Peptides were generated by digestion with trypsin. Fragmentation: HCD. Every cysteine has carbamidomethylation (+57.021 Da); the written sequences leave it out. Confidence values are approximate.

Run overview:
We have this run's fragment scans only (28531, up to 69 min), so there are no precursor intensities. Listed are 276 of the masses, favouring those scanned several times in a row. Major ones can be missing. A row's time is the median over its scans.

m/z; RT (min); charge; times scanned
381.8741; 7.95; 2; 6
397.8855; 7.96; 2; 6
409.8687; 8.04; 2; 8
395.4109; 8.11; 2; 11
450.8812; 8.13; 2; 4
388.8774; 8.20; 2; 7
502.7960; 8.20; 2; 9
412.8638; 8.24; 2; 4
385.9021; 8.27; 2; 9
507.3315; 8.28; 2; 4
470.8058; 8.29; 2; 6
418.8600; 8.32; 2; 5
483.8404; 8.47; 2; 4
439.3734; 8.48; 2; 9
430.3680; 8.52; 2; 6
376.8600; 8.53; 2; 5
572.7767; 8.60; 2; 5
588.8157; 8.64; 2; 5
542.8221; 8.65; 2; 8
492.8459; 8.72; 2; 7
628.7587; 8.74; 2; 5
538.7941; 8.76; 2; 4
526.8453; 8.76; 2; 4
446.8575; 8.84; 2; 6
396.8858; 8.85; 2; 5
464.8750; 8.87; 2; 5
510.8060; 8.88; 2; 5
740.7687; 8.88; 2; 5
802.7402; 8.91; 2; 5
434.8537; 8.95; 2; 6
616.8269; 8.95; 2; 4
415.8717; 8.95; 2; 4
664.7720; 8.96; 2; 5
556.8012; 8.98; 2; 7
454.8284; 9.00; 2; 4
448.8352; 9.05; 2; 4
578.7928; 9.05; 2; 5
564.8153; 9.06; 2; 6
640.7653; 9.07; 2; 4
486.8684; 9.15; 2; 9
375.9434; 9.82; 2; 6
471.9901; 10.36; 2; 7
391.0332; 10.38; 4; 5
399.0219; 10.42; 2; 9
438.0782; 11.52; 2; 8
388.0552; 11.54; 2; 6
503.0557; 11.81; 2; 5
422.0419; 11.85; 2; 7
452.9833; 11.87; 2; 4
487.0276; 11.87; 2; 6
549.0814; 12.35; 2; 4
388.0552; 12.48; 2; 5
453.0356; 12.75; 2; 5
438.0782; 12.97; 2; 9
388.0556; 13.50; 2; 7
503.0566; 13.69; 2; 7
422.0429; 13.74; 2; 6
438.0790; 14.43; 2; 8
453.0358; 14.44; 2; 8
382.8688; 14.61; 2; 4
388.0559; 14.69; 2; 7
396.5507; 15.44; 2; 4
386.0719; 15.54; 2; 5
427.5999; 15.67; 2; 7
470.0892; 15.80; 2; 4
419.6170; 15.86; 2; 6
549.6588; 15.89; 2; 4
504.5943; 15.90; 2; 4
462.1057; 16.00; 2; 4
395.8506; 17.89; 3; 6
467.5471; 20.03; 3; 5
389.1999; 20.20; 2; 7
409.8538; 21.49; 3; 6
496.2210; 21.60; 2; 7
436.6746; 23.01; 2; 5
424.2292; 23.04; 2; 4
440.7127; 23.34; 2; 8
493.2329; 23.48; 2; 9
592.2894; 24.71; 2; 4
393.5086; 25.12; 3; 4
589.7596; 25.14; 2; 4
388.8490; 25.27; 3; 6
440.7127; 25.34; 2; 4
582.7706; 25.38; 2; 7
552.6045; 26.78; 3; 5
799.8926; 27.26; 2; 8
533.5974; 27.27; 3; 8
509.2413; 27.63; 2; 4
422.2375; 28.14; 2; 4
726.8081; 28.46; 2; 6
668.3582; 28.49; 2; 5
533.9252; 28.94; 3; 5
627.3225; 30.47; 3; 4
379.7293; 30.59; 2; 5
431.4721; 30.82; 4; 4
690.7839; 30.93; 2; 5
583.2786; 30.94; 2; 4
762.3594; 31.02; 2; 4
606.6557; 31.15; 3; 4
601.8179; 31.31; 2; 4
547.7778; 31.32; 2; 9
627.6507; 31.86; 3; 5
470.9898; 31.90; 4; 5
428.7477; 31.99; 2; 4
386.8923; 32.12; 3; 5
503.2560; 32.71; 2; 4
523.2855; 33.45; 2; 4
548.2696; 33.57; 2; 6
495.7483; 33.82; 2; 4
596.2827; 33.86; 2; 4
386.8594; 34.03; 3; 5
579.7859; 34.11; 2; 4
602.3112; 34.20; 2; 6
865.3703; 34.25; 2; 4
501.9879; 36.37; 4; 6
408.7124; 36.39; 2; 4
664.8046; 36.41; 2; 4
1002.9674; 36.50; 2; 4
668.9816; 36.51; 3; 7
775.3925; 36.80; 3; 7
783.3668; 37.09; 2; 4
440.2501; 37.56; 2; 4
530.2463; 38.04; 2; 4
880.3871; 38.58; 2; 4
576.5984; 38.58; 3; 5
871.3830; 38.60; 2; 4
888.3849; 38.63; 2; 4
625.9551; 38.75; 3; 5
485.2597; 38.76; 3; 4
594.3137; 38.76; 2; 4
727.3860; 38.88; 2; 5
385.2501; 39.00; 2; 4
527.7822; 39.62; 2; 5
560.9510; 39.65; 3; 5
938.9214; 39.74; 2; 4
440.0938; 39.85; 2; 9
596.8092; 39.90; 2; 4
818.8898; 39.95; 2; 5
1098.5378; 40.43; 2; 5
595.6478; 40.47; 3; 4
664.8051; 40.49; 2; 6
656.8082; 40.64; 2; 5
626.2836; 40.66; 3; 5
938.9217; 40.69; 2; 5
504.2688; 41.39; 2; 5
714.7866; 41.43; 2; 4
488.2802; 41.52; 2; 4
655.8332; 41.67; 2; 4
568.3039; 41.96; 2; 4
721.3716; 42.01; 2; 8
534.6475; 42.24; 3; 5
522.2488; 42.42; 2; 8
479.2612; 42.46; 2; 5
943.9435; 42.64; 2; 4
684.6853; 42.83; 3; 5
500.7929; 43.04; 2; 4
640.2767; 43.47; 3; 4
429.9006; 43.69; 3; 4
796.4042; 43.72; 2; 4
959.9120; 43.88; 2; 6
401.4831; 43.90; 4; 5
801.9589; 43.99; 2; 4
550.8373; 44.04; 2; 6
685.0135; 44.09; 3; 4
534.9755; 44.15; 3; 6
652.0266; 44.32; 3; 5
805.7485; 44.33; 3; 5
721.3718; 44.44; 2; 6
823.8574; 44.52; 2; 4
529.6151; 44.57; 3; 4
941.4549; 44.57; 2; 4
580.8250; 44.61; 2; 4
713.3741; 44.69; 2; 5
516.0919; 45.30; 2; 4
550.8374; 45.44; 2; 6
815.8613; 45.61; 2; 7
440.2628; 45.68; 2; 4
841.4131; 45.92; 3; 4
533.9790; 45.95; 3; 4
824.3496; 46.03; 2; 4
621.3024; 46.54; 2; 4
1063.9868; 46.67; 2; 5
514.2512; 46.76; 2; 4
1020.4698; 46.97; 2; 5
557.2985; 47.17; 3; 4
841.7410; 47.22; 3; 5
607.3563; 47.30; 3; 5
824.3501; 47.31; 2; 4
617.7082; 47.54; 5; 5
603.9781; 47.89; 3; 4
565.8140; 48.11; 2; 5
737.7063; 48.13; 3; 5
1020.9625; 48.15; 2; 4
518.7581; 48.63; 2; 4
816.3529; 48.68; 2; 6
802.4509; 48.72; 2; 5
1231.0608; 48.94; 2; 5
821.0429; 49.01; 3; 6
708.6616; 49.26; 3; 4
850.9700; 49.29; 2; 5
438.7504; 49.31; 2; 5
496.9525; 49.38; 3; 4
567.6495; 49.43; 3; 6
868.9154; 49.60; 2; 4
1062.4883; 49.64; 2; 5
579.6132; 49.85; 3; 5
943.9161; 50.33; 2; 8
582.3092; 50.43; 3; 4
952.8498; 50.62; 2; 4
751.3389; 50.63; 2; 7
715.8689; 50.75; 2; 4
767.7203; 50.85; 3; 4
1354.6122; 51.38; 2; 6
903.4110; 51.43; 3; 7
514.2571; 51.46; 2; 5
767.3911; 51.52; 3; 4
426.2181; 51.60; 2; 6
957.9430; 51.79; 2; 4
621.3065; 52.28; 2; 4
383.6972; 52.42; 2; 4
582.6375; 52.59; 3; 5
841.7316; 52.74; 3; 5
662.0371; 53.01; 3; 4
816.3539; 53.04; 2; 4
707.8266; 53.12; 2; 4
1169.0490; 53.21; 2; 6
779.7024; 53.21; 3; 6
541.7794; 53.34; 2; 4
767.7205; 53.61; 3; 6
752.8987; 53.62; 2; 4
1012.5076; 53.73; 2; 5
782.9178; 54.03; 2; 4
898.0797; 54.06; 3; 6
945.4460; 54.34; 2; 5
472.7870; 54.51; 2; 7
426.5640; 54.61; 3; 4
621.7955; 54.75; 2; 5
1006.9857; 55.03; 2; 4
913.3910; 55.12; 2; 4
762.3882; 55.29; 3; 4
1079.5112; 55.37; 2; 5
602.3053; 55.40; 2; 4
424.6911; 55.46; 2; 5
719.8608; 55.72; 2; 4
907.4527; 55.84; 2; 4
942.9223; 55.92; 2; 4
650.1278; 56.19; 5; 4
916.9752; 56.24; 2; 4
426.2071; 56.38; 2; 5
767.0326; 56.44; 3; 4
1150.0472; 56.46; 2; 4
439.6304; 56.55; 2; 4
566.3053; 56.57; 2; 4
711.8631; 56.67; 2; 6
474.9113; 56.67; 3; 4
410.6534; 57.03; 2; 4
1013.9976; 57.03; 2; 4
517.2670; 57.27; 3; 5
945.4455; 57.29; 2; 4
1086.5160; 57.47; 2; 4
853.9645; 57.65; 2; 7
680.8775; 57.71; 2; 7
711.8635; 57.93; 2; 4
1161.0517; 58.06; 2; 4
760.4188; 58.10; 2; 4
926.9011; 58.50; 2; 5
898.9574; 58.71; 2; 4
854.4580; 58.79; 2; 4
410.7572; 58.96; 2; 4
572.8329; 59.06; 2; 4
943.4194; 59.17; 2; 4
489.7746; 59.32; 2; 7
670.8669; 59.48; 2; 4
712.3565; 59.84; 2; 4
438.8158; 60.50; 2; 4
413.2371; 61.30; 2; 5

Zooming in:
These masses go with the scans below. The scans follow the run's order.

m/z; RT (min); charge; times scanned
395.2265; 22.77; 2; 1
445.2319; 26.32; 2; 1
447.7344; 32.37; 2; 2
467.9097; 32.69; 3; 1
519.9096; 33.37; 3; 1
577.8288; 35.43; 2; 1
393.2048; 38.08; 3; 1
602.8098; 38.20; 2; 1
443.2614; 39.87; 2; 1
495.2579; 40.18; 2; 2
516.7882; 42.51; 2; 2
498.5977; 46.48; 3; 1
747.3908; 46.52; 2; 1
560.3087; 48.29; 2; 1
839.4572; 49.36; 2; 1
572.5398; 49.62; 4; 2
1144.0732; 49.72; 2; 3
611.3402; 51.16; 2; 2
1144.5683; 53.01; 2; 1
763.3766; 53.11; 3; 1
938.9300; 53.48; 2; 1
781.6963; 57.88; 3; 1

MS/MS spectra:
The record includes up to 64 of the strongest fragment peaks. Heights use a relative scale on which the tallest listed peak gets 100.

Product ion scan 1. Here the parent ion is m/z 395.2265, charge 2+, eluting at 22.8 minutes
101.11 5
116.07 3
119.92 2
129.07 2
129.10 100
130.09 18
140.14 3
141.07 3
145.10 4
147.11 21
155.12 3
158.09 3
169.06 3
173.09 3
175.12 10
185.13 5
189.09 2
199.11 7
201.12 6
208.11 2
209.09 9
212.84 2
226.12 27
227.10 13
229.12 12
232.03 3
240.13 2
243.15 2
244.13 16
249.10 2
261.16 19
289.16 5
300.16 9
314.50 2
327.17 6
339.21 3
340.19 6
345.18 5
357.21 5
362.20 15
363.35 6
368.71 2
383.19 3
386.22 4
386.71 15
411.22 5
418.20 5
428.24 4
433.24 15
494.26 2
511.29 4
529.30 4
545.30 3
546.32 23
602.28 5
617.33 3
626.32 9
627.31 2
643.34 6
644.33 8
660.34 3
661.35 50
Assignments:
* 147.11 = y1
* 261.16 = y2
* 362.20 = y3
* 433.24 = y4
* 546.32 = y5
* 661.35 = y6
* 244.13 = b2
* 357.21 = b3
* 529.30 = b5
* 643.34 = b6
* 129.10 = y1-H2O
* 130.09 = y1-NH3
* 243.15 = y2-H2O
* 345.18 = y3-NH3
* 644.33 = y6-NH3
* 226.12 = b2-H2O
* 227.10 = b2-NH3
* 339.21 = b3-H2O
* 340.19 = b3-NH3
* 411.22 = b4-NH3
* 626.32 = b6-NH3
* 101.11 = a1
* 386.22 = precursor-H2O++
* 386.71 = precursor-NH3++
* 145.10 = int. AT-CO
* 173.09 = int. AT
* 185.13 = int. LA
* 201.12 = int. DL-CO
* 229.12 = int. DL
* 300.16 = int. DLA
Proposed sequence: KDLATNK
Confidence: secure, 99%

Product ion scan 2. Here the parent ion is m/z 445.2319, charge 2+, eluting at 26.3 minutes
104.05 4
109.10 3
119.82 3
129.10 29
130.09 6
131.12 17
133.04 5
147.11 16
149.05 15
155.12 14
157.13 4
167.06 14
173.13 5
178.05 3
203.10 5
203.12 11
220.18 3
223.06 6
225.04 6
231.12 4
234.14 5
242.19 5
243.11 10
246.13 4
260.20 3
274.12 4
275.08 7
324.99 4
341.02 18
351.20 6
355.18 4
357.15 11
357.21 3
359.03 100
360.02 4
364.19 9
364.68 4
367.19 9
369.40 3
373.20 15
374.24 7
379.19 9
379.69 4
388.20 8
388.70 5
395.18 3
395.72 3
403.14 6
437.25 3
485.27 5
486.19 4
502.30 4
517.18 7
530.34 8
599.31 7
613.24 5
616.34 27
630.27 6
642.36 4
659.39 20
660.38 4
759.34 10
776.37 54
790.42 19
Assignments:
* 147.11 = y1
* 260.20 = y2
* 374.24 = y3
* 502.30 = y4
* 616.34 = y5
* 776.37 = y6
* 274.12 = b2
* 630.27 = b5
* 129.10 = y1-H2O
* 130.09 = y1-NH3
* 242.19 = y2-H2O
* 357.21 = y3-NH3
* 485.27 = y4-NH3
* 599.31 = y5-NH3
* 759.34 = y6-NH3
* 613.24 = b5-NH3
* 246.13 = a2
* 357.15 = int. NQN
* 403.14 = int. CNQ
* 517.18 = int. CNQN
* 133.04 = immonium C(cam)
Proposed sequence: ICNQNLK
Confidence: secure, 99%

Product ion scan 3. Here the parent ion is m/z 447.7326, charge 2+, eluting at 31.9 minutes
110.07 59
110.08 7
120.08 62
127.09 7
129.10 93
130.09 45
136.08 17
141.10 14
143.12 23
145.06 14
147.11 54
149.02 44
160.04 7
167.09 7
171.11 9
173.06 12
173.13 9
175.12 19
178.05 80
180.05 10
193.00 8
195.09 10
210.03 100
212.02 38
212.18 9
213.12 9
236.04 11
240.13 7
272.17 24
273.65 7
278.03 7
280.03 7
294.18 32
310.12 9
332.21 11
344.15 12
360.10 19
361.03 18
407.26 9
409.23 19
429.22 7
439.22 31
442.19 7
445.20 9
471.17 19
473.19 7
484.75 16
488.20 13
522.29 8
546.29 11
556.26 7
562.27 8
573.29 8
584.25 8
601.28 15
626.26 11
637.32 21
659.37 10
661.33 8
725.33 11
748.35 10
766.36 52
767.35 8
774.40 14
Assignments:
* 147.11 = y1
* 294.18 = y2
* 407.26 = y3
* 522.29 = y4
* 637.32 = y5
* 766.36 = y6
* 488.20 = b4
* 601.28 = b5
* 748.35 = b6
* 129.10 = y1-H2O
* 130.09 = y1-NH3
* 240.13 = b2-H2O
* 471.17 = b4-NH3
* 584.25 = b5-NH3
* 573.29 = a5
* 439.22 = precursor-NH3++
* 344.15 = int. DDL
* 360.10 = int. EDD
* 120.08 = immonium F
Proposed sequence: KEDDLFK
Confidence: secure, 99%

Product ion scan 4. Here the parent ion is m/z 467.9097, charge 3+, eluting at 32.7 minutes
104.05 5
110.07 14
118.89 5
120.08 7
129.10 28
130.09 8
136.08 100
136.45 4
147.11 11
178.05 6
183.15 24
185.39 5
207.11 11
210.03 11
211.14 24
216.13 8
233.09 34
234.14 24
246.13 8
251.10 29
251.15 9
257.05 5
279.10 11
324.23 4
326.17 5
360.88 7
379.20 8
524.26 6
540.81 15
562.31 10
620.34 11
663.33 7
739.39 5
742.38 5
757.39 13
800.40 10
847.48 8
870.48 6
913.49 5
Assignments:
* 147.11 = y1
* 234.14 = y2
* 800.40 = y7
* 913.49 = y8
* 562.31 = y10++
* 279.10 = b2
* 129.10 = y1-H2O
* 130.09 = y1-NH3
* 216.13 = y2-H2O
* 251.10 = a2
* 183.15 = int. PL-CO
* 211.14 = int. PL
* 251.15 = int. LH
* 324.23 = int. PLL
* 326.17 = int. DPL
* 110.07 = immonium H
* 136.08 = immonium Y
Proposed sequence: YDPLLHGNTR(+0.98)SK
Confidence: secure, 98%

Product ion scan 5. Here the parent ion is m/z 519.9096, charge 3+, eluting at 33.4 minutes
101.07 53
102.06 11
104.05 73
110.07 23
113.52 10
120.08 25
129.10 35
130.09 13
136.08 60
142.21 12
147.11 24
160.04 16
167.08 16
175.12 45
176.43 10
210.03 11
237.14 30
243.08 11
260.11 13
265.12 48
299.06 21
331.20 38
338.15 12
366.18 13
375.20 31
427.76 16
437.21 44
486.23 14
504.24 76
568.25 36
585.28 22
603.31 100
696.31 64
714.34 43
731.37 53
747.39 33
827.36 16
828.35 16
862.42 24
Assignments:
* 175.12 = y1
* 375.20 = y3
* 504.24 = y4
* 603.31 = y5
* 731.37 = y6
* 862.42 = y7
* 237.14 = b2
* 366.18 = b3
* 437.21 = b4
* 568.25 = b5
* 696.31 = b6
* 827.36 = b7
* 486.23 = y4-H2O
* 714.34 = y6-NH3
* 260.11 = int. MQ
* 338.15 = int. HEA
* 101.07 = immonium Q
* 102.06 = immonium E
* 104.05 = immonium M
* 110.07 = immonium H
Proposed sequence: VHEAMQMQVEAER
Confidence: secure, 99%

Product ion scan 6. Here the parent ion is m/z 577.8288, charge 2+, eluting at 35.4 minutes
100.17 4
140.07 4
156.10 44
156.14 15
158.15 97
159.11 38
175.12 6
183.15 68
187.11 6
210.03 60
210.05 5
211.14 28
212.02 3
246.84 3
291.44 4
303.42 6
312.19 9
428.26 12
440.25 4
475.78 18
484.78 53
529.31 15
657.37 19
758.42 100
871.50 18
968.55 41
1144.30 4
Assignments:
* 175.12 = y1
* 428.26 = y4
* 529.31 = y5
* 657.37 = y6
* 758.42 = y7
* 871.50 = y8
* 968.55 = y9
* 484.78 = y9++
* 187.11 = b2
* 475.78 = y9-H2O++
* 159.11 = a2
* 183.15 = int. PI-CO
* 211.14 = int. PI
* 312.19 = int. PIT
* 440.25 = int. PITQ
Proposed sequence: SVPITQTGPVR
Confidence: secure, 99%

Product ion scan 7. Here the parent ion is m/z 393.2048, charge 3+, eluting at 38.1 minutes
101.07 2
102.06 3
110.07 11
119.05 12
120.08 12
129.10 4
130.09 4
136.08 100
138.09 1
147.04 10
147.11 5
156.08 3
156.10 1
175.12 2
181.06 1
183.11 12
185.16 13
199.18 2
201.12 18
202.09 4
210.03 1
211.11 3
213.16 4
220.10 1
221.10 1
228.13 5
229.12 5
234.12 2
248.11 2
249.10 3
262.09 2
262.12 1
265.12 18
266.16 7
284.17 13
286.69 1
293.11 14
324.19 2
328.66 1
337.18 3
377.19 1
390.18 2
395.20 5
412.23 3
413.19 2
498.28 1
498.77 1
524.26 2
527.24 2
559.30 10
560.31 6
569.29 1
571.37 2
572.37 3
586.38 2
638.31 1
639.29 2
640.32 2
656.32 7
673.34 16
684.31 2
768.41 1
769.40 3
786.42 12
Assignments:
* 147.11 = y1
* 284.17 = y2
* 412.23 = y3
* 559.30 = y4
* 673.34 = y5
* 337.18 = y5++
* 786.42 = y6
* 293.11 = b2
* 129.10 = y1-H2O
* 130.09 = y1-NH3
* 266.16 = y2-H2O
* 395.20 = y3-NH3
* 656.32 = y5-NH3
* 328.66 = y5-NH3++
* 769.40 = y6-NH3
* 498.77 = y8-H2O++
* 265.12 = a2
* 185.16 = int. VL-CO
* 201.12 = int. EV-CO
* 211.11 = int. EV-H2O
* 213.16 = int. VL
* 228.13 = int. LN
* 229.12 = int. EV
* 234.12 = int. NF-CO
* 262.12 = int. NF
* 390.18 = int. NFQ
* 527.24 = int. NFQH
* 101.07 = immonium Q
* 102.06 = immonium E
* 110.07 = immonium H
* 120.08 = immonium F
* 136.08 = immonium Y
Proposed sequence: YEVLNFQHK
Confidence: secure, 99%

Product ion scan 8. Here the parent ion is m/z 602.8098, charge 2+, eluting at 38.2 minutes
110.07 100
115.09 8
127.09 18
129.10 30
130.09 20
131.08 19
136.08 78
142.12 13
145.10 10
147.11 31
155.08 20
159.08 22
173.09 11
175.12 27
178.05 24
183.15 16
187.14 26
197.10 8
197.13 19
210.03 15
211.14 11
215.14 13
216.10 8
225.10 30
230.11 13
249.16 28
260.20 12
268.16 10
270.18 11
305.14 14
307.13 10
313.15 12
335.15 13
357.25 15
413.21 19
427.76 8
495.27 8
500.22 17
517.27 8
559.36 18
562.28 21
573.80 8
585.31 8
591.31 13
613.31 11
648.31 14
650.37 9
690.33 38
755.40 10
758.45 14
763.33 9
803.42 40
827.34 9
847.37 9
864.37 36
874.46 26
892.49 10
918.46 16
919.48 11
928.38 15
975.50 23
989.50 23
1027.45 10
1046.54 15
Assignments:
* 175.12 = y1
* 335.15 = y2
* 562.28 = y4
* 690.33 = y5
* 803.42 = y6
* 874.46 = y7
* 975.50 = y8
* 1046.54 = y9
* 159.08 = b2
* 230.11 = b3
* 313.15 = b4-H2O
* 131.08 = a2
Proposed sequence: SAATALQNICR
Confidence: secure, 99%

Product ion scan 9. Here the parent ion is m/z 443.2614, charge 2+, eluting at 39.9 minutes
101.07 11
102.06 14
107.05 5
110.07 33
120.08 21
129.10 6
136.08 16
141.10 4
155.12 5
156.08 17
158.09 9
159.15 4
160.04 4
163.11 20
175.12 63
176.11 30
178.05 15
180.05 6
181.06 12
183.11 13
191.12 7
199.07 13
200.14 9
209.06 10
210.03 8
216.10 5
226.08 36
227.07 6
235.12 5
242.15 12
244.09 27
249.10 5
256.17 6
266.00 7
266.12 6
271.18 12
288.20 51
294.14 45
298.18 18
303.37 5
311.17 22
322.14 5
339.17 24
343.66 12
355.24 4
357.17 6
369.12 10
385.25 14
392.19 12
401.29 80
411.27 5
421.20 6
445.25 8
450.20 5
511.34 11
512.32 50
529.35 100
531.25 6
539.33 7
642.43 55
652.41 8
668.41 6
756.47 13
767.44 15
Assignments:
* 175.12 = y1
* 288.20 = y2
* 401.29 = y3
* 529.35 = y4
* 642.43 = y5
* 756.47 = y6
* 244.09 = b2
* 357.17 = b3
* 158.09 = y1-NH3
* 271.18 = y2-NH3
* 511.34 = y4-H2O
* 512.32 = y4-NH3
* 226.08 = b2-H2O
* 227.07 = b2-NH3
* 339.17 = b3-H2O
* 102.06 = a1
* 216.10 = a2
* 242.15 = int. IQ
* 355.24 = int. IQI
* 101.07 = immonium Q
Proposed sequence: ENIQILR
Confidence: outside chance, 35%
Other contenders: ENLQIIR [outside chance, 30%]; ENLQILR [outside chance, 30%]
I/L variants: identical fragment masses.

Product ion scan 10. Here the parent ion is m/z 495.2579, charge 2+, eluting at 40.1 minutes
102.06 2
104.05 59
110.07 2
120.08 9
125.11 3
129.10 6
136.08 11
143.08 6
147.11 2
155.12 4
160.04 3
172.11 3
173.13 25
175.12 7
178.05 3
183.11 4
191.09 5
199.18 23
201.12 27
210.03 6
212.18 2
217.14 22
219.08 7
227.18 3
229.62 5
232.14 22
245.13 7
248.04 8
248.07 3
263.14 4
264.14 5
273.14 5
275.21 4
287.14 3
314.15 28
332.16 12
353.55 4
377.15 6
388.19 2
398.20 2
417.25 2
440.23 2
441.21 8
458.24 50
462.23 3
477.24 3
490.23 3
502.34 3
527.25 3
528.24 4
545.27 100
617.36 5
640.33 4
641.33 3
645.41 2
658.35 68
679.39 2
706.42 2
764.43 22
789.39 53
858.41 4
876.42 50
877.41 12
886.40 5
Assignments:
* 175.12 = y1
* 232.14 = y2
* 458.24 = y4
* 229.62 = y4++
* 545.27 = y5
* 273.14 = y5++
* 658.35 = y6
* 789.39 = y7
* 876.42 = y8
* 201.12 = b2
* 332.16 = b3
* 440.23 = y4-H2O
* 441.21 = y4-NH3
* 527.25 = y5-H2O
* 528.24 = y5-NH3
* 641.33 = y6-NH3
* 858.41 = y8-H2O
* 183.11 = b2-H2O
* 314.15 = b3-H2O
* 173.13 = a2
* 191.09 = int. SM-CO
* 217.14 = int. ML-CO
* 219.08 = int. SM
* 245.13 = int. ML
* 102.06 = immonium E
* 104.05 = immonium M
Proposed sequence: LSMLSPEGR
Confidence: secure, 99%

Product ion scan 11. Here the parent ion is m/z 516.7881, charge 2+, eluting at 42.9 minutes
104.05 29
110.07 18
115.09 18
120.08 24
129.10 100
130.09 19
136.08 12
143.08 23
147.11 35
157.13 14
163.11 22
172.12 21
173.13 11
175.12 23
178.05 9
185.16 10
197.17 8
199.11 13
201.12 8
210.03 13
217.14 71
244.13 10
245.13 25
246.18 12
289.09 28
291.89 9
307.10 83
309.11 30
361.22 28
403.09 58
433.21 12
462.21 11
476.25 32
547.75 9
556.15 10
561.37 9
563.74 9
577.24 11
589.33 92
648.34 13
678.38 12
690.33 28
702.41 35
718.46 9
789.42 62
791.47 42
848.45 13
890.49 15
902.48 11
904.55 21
Assignments:
* 175.12 = y1
* 361.22 = y3
* 476.25 = y4
* 589.33 = y5
* 702.41 = y6
* 890.49 = y8
* 143.08 = b2
* 244.13 = b3
* 115.09 = a2
Proposed sequence: AATSILDSVR
Confidence: secure, 99%

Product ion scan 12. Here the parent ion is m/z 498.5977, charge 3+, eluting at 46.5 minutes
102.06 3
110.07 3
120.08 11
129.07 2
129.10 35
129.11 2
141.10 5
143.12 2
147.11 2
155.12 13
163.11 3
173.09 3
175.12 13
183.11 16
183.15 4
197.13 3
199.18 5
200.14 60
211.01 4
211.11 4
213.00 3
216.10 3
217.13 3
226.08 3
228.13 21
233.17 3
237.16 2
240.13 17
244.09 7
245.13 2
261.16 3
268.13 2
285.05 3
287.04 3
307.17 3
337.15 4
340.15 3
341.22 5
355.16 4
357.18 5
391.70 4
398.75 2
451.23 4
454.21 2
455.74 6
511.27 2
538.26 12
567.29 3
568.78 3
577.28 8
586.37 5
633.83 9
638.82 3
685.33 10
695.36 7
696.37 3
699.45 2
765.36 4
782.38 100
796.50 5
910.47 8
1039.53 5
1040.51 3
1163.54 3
Assignments:
* 175.12 = y1
* 451.23 = y3
* 538.26 = y4
* 685.33 = y5
* 782.38 = y6
* 391.70 = y6++
* 910.47 = y7
* 455.74 = y7++
* 1039.53 = y8
* 577.28 = y9++
* 633.83 = y10++
* 228.13 = b2
* 341.22 = b3
* 765.36 = y6-NH3
* 511.27 = y8-H2O++
* 568.78 = y9-NH3++
* 211.11 = b2-NH3
* 200.14 = a2
* 216.10 = int. NE-CO
* 217.13 = int. PF-CO
* 226.08 = int. NE-H2O
* 244.09 = int. NE
* 245.13 = int. PF
* 357.18 = int. LNE
* 102.06 = immonium E
* 120.08 = immonium F
* 129.11 = immonium R
Proposed sequence: NLLNEKPFSFER
Confidence: secure, 99%

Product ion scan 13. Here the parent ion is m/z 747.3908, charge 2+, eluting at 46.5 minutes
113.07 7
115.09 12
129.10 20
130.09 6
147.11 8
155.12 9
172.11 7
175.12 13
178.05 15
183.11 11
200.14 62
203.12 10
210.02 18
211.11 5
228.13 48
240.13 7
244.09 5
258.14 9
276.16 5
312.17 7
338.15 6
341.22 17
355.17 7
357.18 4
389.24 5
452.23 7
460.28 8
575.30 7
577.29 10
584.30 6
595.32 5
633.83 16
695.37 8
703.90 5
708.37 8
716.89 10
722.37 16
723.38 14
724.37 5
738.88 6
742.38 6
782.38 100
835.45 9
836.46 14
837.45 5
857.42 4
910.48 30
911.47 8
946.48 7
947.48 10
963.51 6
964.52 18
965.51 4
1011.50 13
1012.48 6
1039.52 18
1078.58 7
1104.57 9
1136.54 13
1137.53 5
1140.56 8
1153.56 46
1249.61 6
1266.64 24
Same neutral mass as scan 12, in a different charge state and at about the same time. Shared peaks include that scan's b2, b3, y1, y6, y7, y8, y9++ and y10++.
Assignments:
* 175.12 = y1
* 782.38 = y6
* 910.48 = y7
* 1039.52 = y8
* 1153.56 = y9
* 577.29 = y9++
* 1266.64 = y10
* 633.83 = y10++
* 228.13 = b2
* 341.22 = b3
* 584.30 = b5
* 1136.54 = y9-NH3
* 1249.61 = y10-NH3
* 211.11 = b2-NH3
* 695.37 = b6-NH3
* 200.14 = a2
* 738.88 = precursor-NH3++
* 240.13 = int. EK-H2O
* 244.09 = int. NE
* 258.14 = int. EK
* 357.18 = int. LNE
Proposed sequence: NLLNEKPFSFER
Confidence: secure, 99%

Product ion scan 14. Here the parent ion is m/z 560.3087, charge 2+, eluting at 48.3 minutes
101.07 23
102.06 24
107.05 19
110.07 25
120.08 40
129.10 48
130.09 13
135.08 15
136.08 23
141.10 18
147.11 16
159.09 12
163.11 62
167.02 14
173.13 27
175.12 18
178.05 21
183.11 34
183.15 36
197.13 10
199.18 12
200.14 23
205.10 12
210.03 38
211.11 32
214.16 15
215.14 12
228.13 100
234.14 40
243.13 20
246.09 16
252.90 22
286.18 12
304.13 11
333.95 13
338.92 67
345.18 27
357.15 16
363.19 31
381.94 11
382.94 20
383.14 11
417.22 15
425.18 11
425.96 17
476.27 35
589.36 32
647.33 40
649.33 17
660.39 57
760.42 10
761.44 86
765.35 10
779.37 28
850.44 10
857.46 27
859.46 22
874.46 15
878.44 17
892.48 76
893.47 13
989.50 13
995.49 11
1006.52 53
Assignments:
* 147.11 = y1
* 234.14 = y2
* 363.19 = y3
* 476.27 = y4
* 589.36 = y5
* 660.39 = y6
* 761.44 = y7
* 892.48 = y8
* 1006.52 = y9
* 228.13 = b2
* 129.10 = y1-H2O
* 130.09 = y1-NH3
* 345.18 = y3-H2O
* 286.18 = y5-H2O++
* 989.50 = y9-NH3
* 211.11 = b2-NH3
* 200.14 = a2
* 304.13 = int. MTA
* 417.22 = int. MTAL
* 102.06 = immonium E
Proposed sequence: INMTALIESK
Confidence: secure, 99%
Probably co-isolated: NGGQIYSVPIGGMVQR, charge 3, m/z 559.29; its peaks: y1 175.12, b4 357.15, y6 647.33, y7 760.42, y8 857.46

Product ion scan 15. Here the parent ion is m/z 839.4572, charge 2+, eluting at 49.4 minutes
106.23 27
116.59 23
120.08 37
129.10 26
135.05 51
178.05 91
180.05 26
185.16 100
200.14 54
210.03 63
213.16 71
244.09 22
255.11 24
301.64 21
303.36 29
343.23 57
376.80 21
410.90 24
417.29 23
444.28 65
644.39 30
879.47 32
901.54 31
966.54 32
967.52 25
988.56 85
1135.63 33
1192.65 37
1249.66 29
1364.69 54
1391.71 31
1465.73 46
Assignments:
* 343.23 = y3
* 444.28 = y4
* 644.39 = y6
* 901.54 = y9
* 988.56 = y10
* 1135.63 = y11
* 1192.65 = y12
* 1249.66 = y13
* 1364.69 = y14
* 1465.73 = y15
* 213.16 = b2
* 129.10 = y1-H2O
* 185.16 = a2
* 120.08 = immonium F
Proposed sequence: VLTDGGFSSGITVTPVK
Confidence: secure, 99%

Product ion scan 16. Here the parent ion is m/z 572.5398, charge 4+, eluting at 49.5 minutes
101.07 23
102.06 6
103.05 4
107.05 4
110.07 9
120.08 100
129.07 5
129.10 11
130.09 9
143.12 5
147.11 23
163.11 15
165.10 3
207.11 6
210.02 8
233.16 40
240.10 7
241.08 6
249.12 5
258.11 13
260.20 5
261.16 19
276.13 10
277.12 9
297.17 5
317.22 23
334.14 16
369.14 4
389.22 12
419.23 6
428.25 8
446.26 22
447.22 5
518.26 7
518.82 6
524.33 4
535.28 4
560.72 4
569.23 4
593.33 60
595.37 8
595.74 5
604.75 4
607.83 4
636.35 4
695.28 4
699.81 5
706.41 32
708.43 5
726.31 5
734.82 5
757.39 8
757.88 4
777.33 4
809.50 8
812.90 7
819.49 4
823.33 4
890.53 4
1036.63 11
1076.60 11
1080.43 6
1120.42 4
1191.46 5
Assignments:
* 147.11 = y1
* 260.20 = y2
* 317.22 = y3
* 446.26 = y4
* 593.33 = y5
* 297.17 = y5++
* 706.41 = y6
* 890.53 = y8
* 1076.60 = y10
* 757.39 = y14++
* 261.16 = b2
* 389.22 = b3
* 518.26 = b4
* 734.82 = b13++
* 129.10 = y1-H2O
* 130.09 = y1-NH3
* 428.25 = y4-H2O
* 812.90 = y15-NH3++
* 726.31 = b13-NH3++
* 233.16 = a2
* 240.10 = int. QE-H2O
* 249.12 = int. FE-CO
* 258.11 = int. QE
* 276.13 = int. FQ
* 277.12 = int. FE
* 334.14 = int. FEG
* 447.22 = int. LFEG
* 101.07 = immonium Q
* 102.06 = immonium E
* 110.07 = immonium H
* 120.08 = immonium F
Proposed sequence: LFQEQQNEGHGEALLFEGIK
Confidence: secure, 99%
Probably co-isolated: FSDSEIGGITIAHVIR, charge 3, m/z 572.31; its peaks: y4 524.33, y5 595.37, y7 809.50, y10 1036.63

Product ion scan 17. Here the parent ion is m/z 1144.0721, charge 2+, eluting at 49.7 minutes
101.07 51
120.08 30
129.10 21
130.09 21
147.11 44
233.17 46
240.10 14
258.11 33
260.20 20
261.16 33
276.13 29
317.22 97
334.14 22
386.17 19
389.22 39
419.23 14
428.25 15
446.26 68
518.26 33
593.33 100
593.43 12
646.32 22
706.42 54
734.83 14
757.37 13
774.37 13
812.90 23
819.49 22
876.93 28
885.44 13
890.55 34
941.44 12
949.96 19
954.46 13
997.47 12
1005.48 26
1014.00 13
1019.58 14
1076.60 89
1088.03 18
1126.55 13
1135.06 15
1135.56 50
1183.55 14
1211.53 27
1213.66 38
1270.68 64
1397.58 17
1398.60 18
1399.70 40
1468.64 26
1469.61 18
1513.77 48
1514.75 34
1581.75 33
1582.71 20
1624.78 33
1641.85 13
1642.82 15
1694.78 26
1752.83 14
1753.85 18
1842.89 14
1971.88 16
Same neutral mass as scan 16, at another charge and at about the same time. The peaks in common include that scan's y1, y2, y3, y4, y5, y6, y8 and y10.
Assignments:
* 147.11 = y1
* 260.20 = y2
* 317.22 = y3
* 446.26 = y4
* 593.33 = y5
* 706.42 = y6
* 819.49 = y7
* 890.55 = y8
* 1019.58 = y9
* 1076.60 = y10
* 1213.66 = y11
* 1270.68 = y12
* 1399.70 = y13
* 1513.77 = y14
* 1641.85 = y15
* 885.44 = y16++
* 949.96 = y17++
* 1014.00 = y18++
* 261.16 = b2
* 389.22 = b3
* 518.26 = b4
* 646.32 = b5
* 774.37 = b6
* 1211.53 = b10
* 1468.64 = b13
* 734.83 = b13++
* 1581.75 = b14
* 1694.78 = b15
* 129.10 = y1-H2O
* 130.09 = y1-NH3
* 428.25 = y4-H2O
* 1624.78 = y15-NH3
* 812.90 = y15-NH3++
* 1752.83 = y16-NH3
* 876.93 = y16-NH3++
* 941.44 = y17-NH3++
* 1005.48 = b18-H2O++
* 233.17 = a2
* 1183.55 = a10
* 1135.06 = precursor-H2O++
* 1135.56 = precursor-NH3++
* 240.10 = int. QE-H2O
* 258.11 = int. QE
* 276.13 = int. FQ
* 334.14 = int. FEG
* 386.17 = int. QEQ
* 101.07 = immonium Q
* 120.08 = immonium F
Proposed sequence: LFQEQQNEGHGEALLFEGIK
Confidence: secure, 99%

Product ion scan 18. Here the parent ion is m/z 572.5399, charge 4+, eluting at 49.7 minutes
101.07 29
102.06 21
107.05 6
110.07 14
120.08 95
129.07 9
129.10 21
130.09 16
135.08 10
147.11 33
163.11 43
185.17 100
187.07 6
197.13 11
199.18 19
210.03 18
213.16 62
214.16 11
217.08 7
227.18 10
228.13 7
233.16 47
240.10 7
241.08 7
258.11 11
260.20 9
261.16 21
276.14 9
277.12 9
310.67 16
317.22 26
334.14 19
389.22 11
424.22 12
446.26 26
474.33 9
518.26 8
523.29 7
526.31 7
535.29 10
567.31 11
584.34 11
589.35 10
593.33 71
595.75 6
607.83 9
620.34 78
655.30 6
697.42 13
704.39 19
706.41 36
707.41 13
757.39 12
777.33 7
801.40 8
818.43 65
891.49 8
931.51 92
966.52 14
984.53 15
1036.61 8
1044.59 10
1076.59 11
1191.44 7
Same precursor as scan 16 and at about the same time. The peaks in common include scan 16's y1, y2, y3, y4, y5, y6, y10 and y14++.
Assignments:
* 147.11 = y1
* 260.20 = y2
* 317.22 = y3
* 446.26 = y4
* 593.33 = y5
* 706.41 = y6
* 1076.59 = y10
* 757.39 = y14++
* 261.16 = b2
* 389.22 = b3
* 518.26 = b4
* 129.10 = y1-H2O
* 130.09 = y1-NH3
* 233.16 = a2
* 240.10 = int. GEA-H2O
* 258.11 = int. GEA
* 334.14 = int. FEG
* 101.07 = immonium Q
* 102.06 = immonium E
* 110.07 = immonium H
* 120.08 = immonium F
Proposed sequence: LFQEQQNEGHGEALLFEGIK
Confidence: secure, 99%

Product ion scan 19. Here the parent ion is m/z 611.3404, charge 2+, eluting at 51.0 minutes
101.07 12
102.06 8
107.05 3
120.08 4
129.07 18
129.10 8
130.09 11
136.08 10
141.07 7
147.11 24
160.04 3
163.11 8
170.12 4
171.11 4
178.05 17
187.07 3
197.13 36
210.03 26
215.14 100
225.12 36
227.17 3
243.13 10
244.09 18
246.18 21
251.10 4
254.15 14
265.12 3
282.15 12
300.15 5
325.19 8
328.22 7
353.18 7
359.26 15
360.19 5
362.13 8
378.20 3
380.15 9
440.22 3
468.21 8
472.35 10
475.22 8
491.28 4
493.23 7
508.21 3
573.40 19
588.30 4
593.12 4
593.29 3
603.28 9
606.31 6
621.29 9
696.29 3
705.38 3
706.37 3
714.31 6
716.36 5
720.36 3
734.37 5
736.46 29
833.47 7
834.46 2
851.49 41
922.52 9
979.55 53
Assignments:
* 147.11 = y1
* 246.18 = y2
* 359.26 = y3
* 472.35 = y4
* 573.40 = y5
* 736.46 = y6
* 851.49 = y7
* 922.52 = y8
* 979.55 = y9
* 243.13 = b2
* 300.15 = b3
* 129.10 = y1-H2O
* 130.09 = y1-NH3
* 833.47 = y7-H2O
* 834.46 = y7-NH3
* 225.12 = b2-H2O
* 282.15 = b3-H2O
* 353.18 = b4-H2O
* 468.21 = b5-H2O
* 102.06 = a1
* 215.14 = a2
* 101.07 = int. GA-CO
* 129.07 = int. GA
* 171.11 = int. LG
* 187.07 = int. AD
* 227.17 = int. LL
* 244.09 = int. GAD
* 265.12 = int. YT
* 328.22 = int. TLL
* 360.19 = int. YTL-H2O
* 362.13 = int. DYT-H2O
* 378.20 = int. YTL
* 380.15 = int. DYT
* 491.28 = int. YTLL
* 493.23 = int. DYTL
* 136.08 = immonium Y
Proposed sequence: ELGADYTLLVK
Confidence: secure, 99%

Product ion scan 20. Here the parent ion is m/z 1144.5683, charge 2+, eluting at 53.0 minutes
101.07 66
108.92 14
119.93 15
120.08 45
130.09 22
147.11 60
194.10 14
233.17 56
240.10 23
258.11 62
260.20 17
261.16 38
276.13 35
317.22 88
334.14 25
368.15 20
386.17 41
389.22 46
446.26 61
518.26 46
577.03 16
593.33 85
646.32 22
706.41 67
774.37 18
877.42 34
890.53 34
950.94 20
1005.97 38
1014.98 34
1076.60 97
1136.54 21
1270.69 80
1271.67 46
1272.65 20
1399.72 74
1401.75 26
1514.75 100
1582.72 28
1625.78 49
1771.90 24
Compared with scan 18, the neutral mass is about 0.99 Da heavier. Shared peaks include that scan's b4, y1, y2, y3, y4, y5, y6 and y10.
Assignments:
* 147.11 = y1
* 260.20 = y2
* 317.22 = y3
* 446.26 = y4
* 593.33 = y5
* 706.41 = y6
* 890.53 = y8
* 1076.60 = y10
* 1270.69 = y12
* 1399.72 = y13
* 1514.75 = y14
* 261.16 = b2
* 389.22 = b3
* 518.26 = b4
* 646.32 = b5
* 774.37 = b6
* 1582.72 = b14
* 1014.98 = b18++
* 130.09 = y1-NH3
* 1625.78 = y15-NH3
* 877.42 = y16-NH3++
* 1005.97 = b18-H2O++
* 233.17 = a2
* 240.10 = int. QE-H2O
* 258.11 = int. QE
* 276.13 = int. FQ
* 334.14 = int. FEG
* 386.17 = int. QEQ
* 101.07 = immonium Q
* 120.08 = immonium F
Proposed sequence: LFQEQQN(+0.98)EGHGEALLFEGIK
Confidence: secure, 98%

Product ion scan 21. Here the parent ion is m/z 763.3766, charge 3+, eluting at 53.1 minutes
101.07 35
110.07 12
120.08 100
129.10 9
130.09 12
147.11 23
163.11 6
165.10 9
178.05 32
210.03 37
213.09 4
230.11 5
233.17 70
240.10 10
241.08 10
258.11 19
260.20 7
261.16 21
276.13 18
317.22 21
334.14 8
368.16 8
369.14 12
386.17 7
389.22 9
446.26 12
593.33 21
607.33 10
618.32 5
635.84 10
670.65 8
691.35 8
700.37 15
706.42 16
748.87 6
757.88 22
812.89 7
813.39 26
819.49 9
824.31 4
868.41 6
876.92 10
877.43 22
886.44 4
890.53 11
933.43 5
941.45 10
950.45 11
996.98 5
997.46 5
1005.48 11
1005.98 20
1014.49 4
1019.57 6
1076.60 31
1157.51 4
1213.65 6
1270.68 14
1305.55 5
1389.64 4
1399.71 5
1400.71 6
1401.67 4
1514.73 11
The same neutral mass as scan 20, in a different charge state and at about the same time. Shared peaks include scan 20's y4, y5, y6, y8, y10, y12, y13 and y14.
Assignments:
* 147.11 = y1
* 260.20 = y2
* 317.22 = y3
* 446.26 = y4
* 593.33 = y5
* 706.42 = y6
* 819.49 = y7
* 890.53 = y8
* 1019.57 = y9
* 1076.60 = y10
* 1213.65 = y11
* 607.33 = y11++
* 1270.68 = y12
* 635.84 = y12++
* 1399.71 = y13
* 700.37 = y13++
* 1514.73 = y14
* 757.88 = y14++
* 950.45 = y17++
* 1014.49 = y18++
* 261.16 = b2
* 389.22 = b3
* 129.10 = y1-H2O
* 130.09 = y1-NH3
* 691.35 = y13-H2O++
* 748.87 = y14-H2O++
* 812.89 = y15-H2O++
* 813.39 = y15-NH3++
* 876.92 = y16-H2O++
* 877.43 = y16-NH3++
* 941.45 = y17-H2O++
* 1005.48 = y18-H2O++
* 1005.98 = b18-H2O++
* 233.17 = a2
* 230.11 = int. QE-CO
* 240.10 = int. QE-H2O
* 258.11 = int. QE
* 276.13 = int. FQ
* 334.14 = int. FEG
* 368.16 = int. QEQ-H2O
* 386.17 = int. QEQ
* 101.07 = immonium Q
* 110.07 = immonium H
* 120.08 = immonium F
* 1400.71 = y13 13C
Proposed sequence: LFQEQQN(+0.98)EGHGEALLFEGIK
Confidence: probable, 95%

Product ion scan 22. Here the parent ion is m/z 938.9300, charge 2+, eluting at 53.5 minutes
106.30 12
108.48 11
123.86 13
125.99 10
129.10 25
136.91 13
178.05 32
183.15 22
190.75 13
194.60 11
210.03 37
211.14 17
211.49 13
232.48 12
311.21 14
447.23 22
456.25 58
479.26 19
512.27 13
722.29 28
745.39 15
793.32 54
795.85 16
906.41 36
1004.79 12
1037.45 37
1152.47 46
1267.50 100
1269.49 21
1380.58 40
Assignments:
* 447.23 = y4
* 722.29 = y6
* 793.32 = y7
* 906.41 = y8
* 1037.45 = y9
* 1152.47 = y10
* 1267.50 = y11
* 1380.58 = y12
* 795.85 = y14++
* 479.26 = b6-H2O
* 183.15 = int. PL-CO
* 211.14 = int. PL
Proposed sequence: GTAGPLLDDMLACDQSGR
Confidence: secure, 99%

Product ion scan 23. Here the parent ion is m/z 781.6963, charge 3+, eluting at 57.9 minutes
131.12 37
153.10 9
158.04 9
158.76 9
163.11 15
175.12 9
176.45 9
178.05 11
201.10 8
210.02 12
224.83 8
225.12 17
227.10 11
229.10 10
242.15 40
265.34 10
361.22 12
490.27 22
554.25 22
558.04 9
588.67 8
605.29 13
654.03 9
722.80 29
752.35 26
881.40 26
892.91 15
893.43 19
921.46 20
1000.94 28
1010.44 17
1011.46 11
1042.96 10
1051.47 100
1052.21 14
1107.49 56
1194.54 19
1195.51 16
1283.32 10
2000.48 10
Assignments:
* 175.12 = y1
* 361.22 = y3
* 490.27 = y4
* 605.29 = y5
* 752.35 = y6
* 881.40 = y7
* 1010.44 = y8
* 1107.49 = y9
* 554.25 = y9++
* 1194.54 = y10
* 1000.94 = y17++
* 1051.47 = y18++
* 242.15 = b2
* 921.46 = b8
* 1042.96 = y18-NH3++
* 225.12 = b2-NH3
* 201.10 = int. PM-CO
* 227.10 = int. PE
* 229.10 = int. PM
Proposed sequence: LQTTDNLLPMSPEEFDEVSR plus a sodium ion in place of a proton (+21.982 Da), site not determined
Confidence: probable, 90%

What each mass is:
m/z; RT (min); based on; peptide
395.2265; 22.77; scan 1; KDLATNK
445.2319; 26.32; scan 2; ICNQNLK
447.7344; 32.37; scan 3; KEDDLFK
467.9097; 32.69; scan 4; YDPLLHGNTR(+0.98)SK
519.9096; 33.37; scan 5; VHEAMQMQVEAER
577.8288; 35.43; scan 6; SVPITQTGPVR
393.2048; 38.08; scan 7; YEVLNFQHK
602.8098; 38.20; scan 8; SAATALQNICR
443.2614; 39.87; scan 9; ENIQILR (I or L uncertain)
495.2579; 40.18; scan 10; LSMLSPEGR
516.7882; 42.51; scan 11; AATSILDSVR
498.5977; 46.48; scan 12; NLLNEKPFSFER
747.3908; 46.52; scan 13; NLLNEKPFSFER
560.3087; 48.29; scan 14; INMTALIESK
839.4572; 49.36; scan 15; VLTDGGFSSGITVTPVK
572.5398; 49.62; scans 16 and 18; LFQEQQNEGHGEALLFEGIK
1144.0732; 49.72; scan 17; LFQEQQNEGHGEALLFEGIK
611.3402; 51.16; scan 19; ELGADYTLLVK
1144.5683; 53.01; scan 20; LFQEQQN(+0.98)EGHGEALLFEGIK
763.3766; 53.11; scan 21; LFQEQQN(+0.98)EGHGEALLFEGIK
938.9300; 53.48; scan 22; GTAGPLLDDMLACDQSGR
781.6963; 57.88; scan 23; LQTTDNLLPMSPEEFDEVSR plus a sodium ion in place of a proton (+21.982 Da), site not determined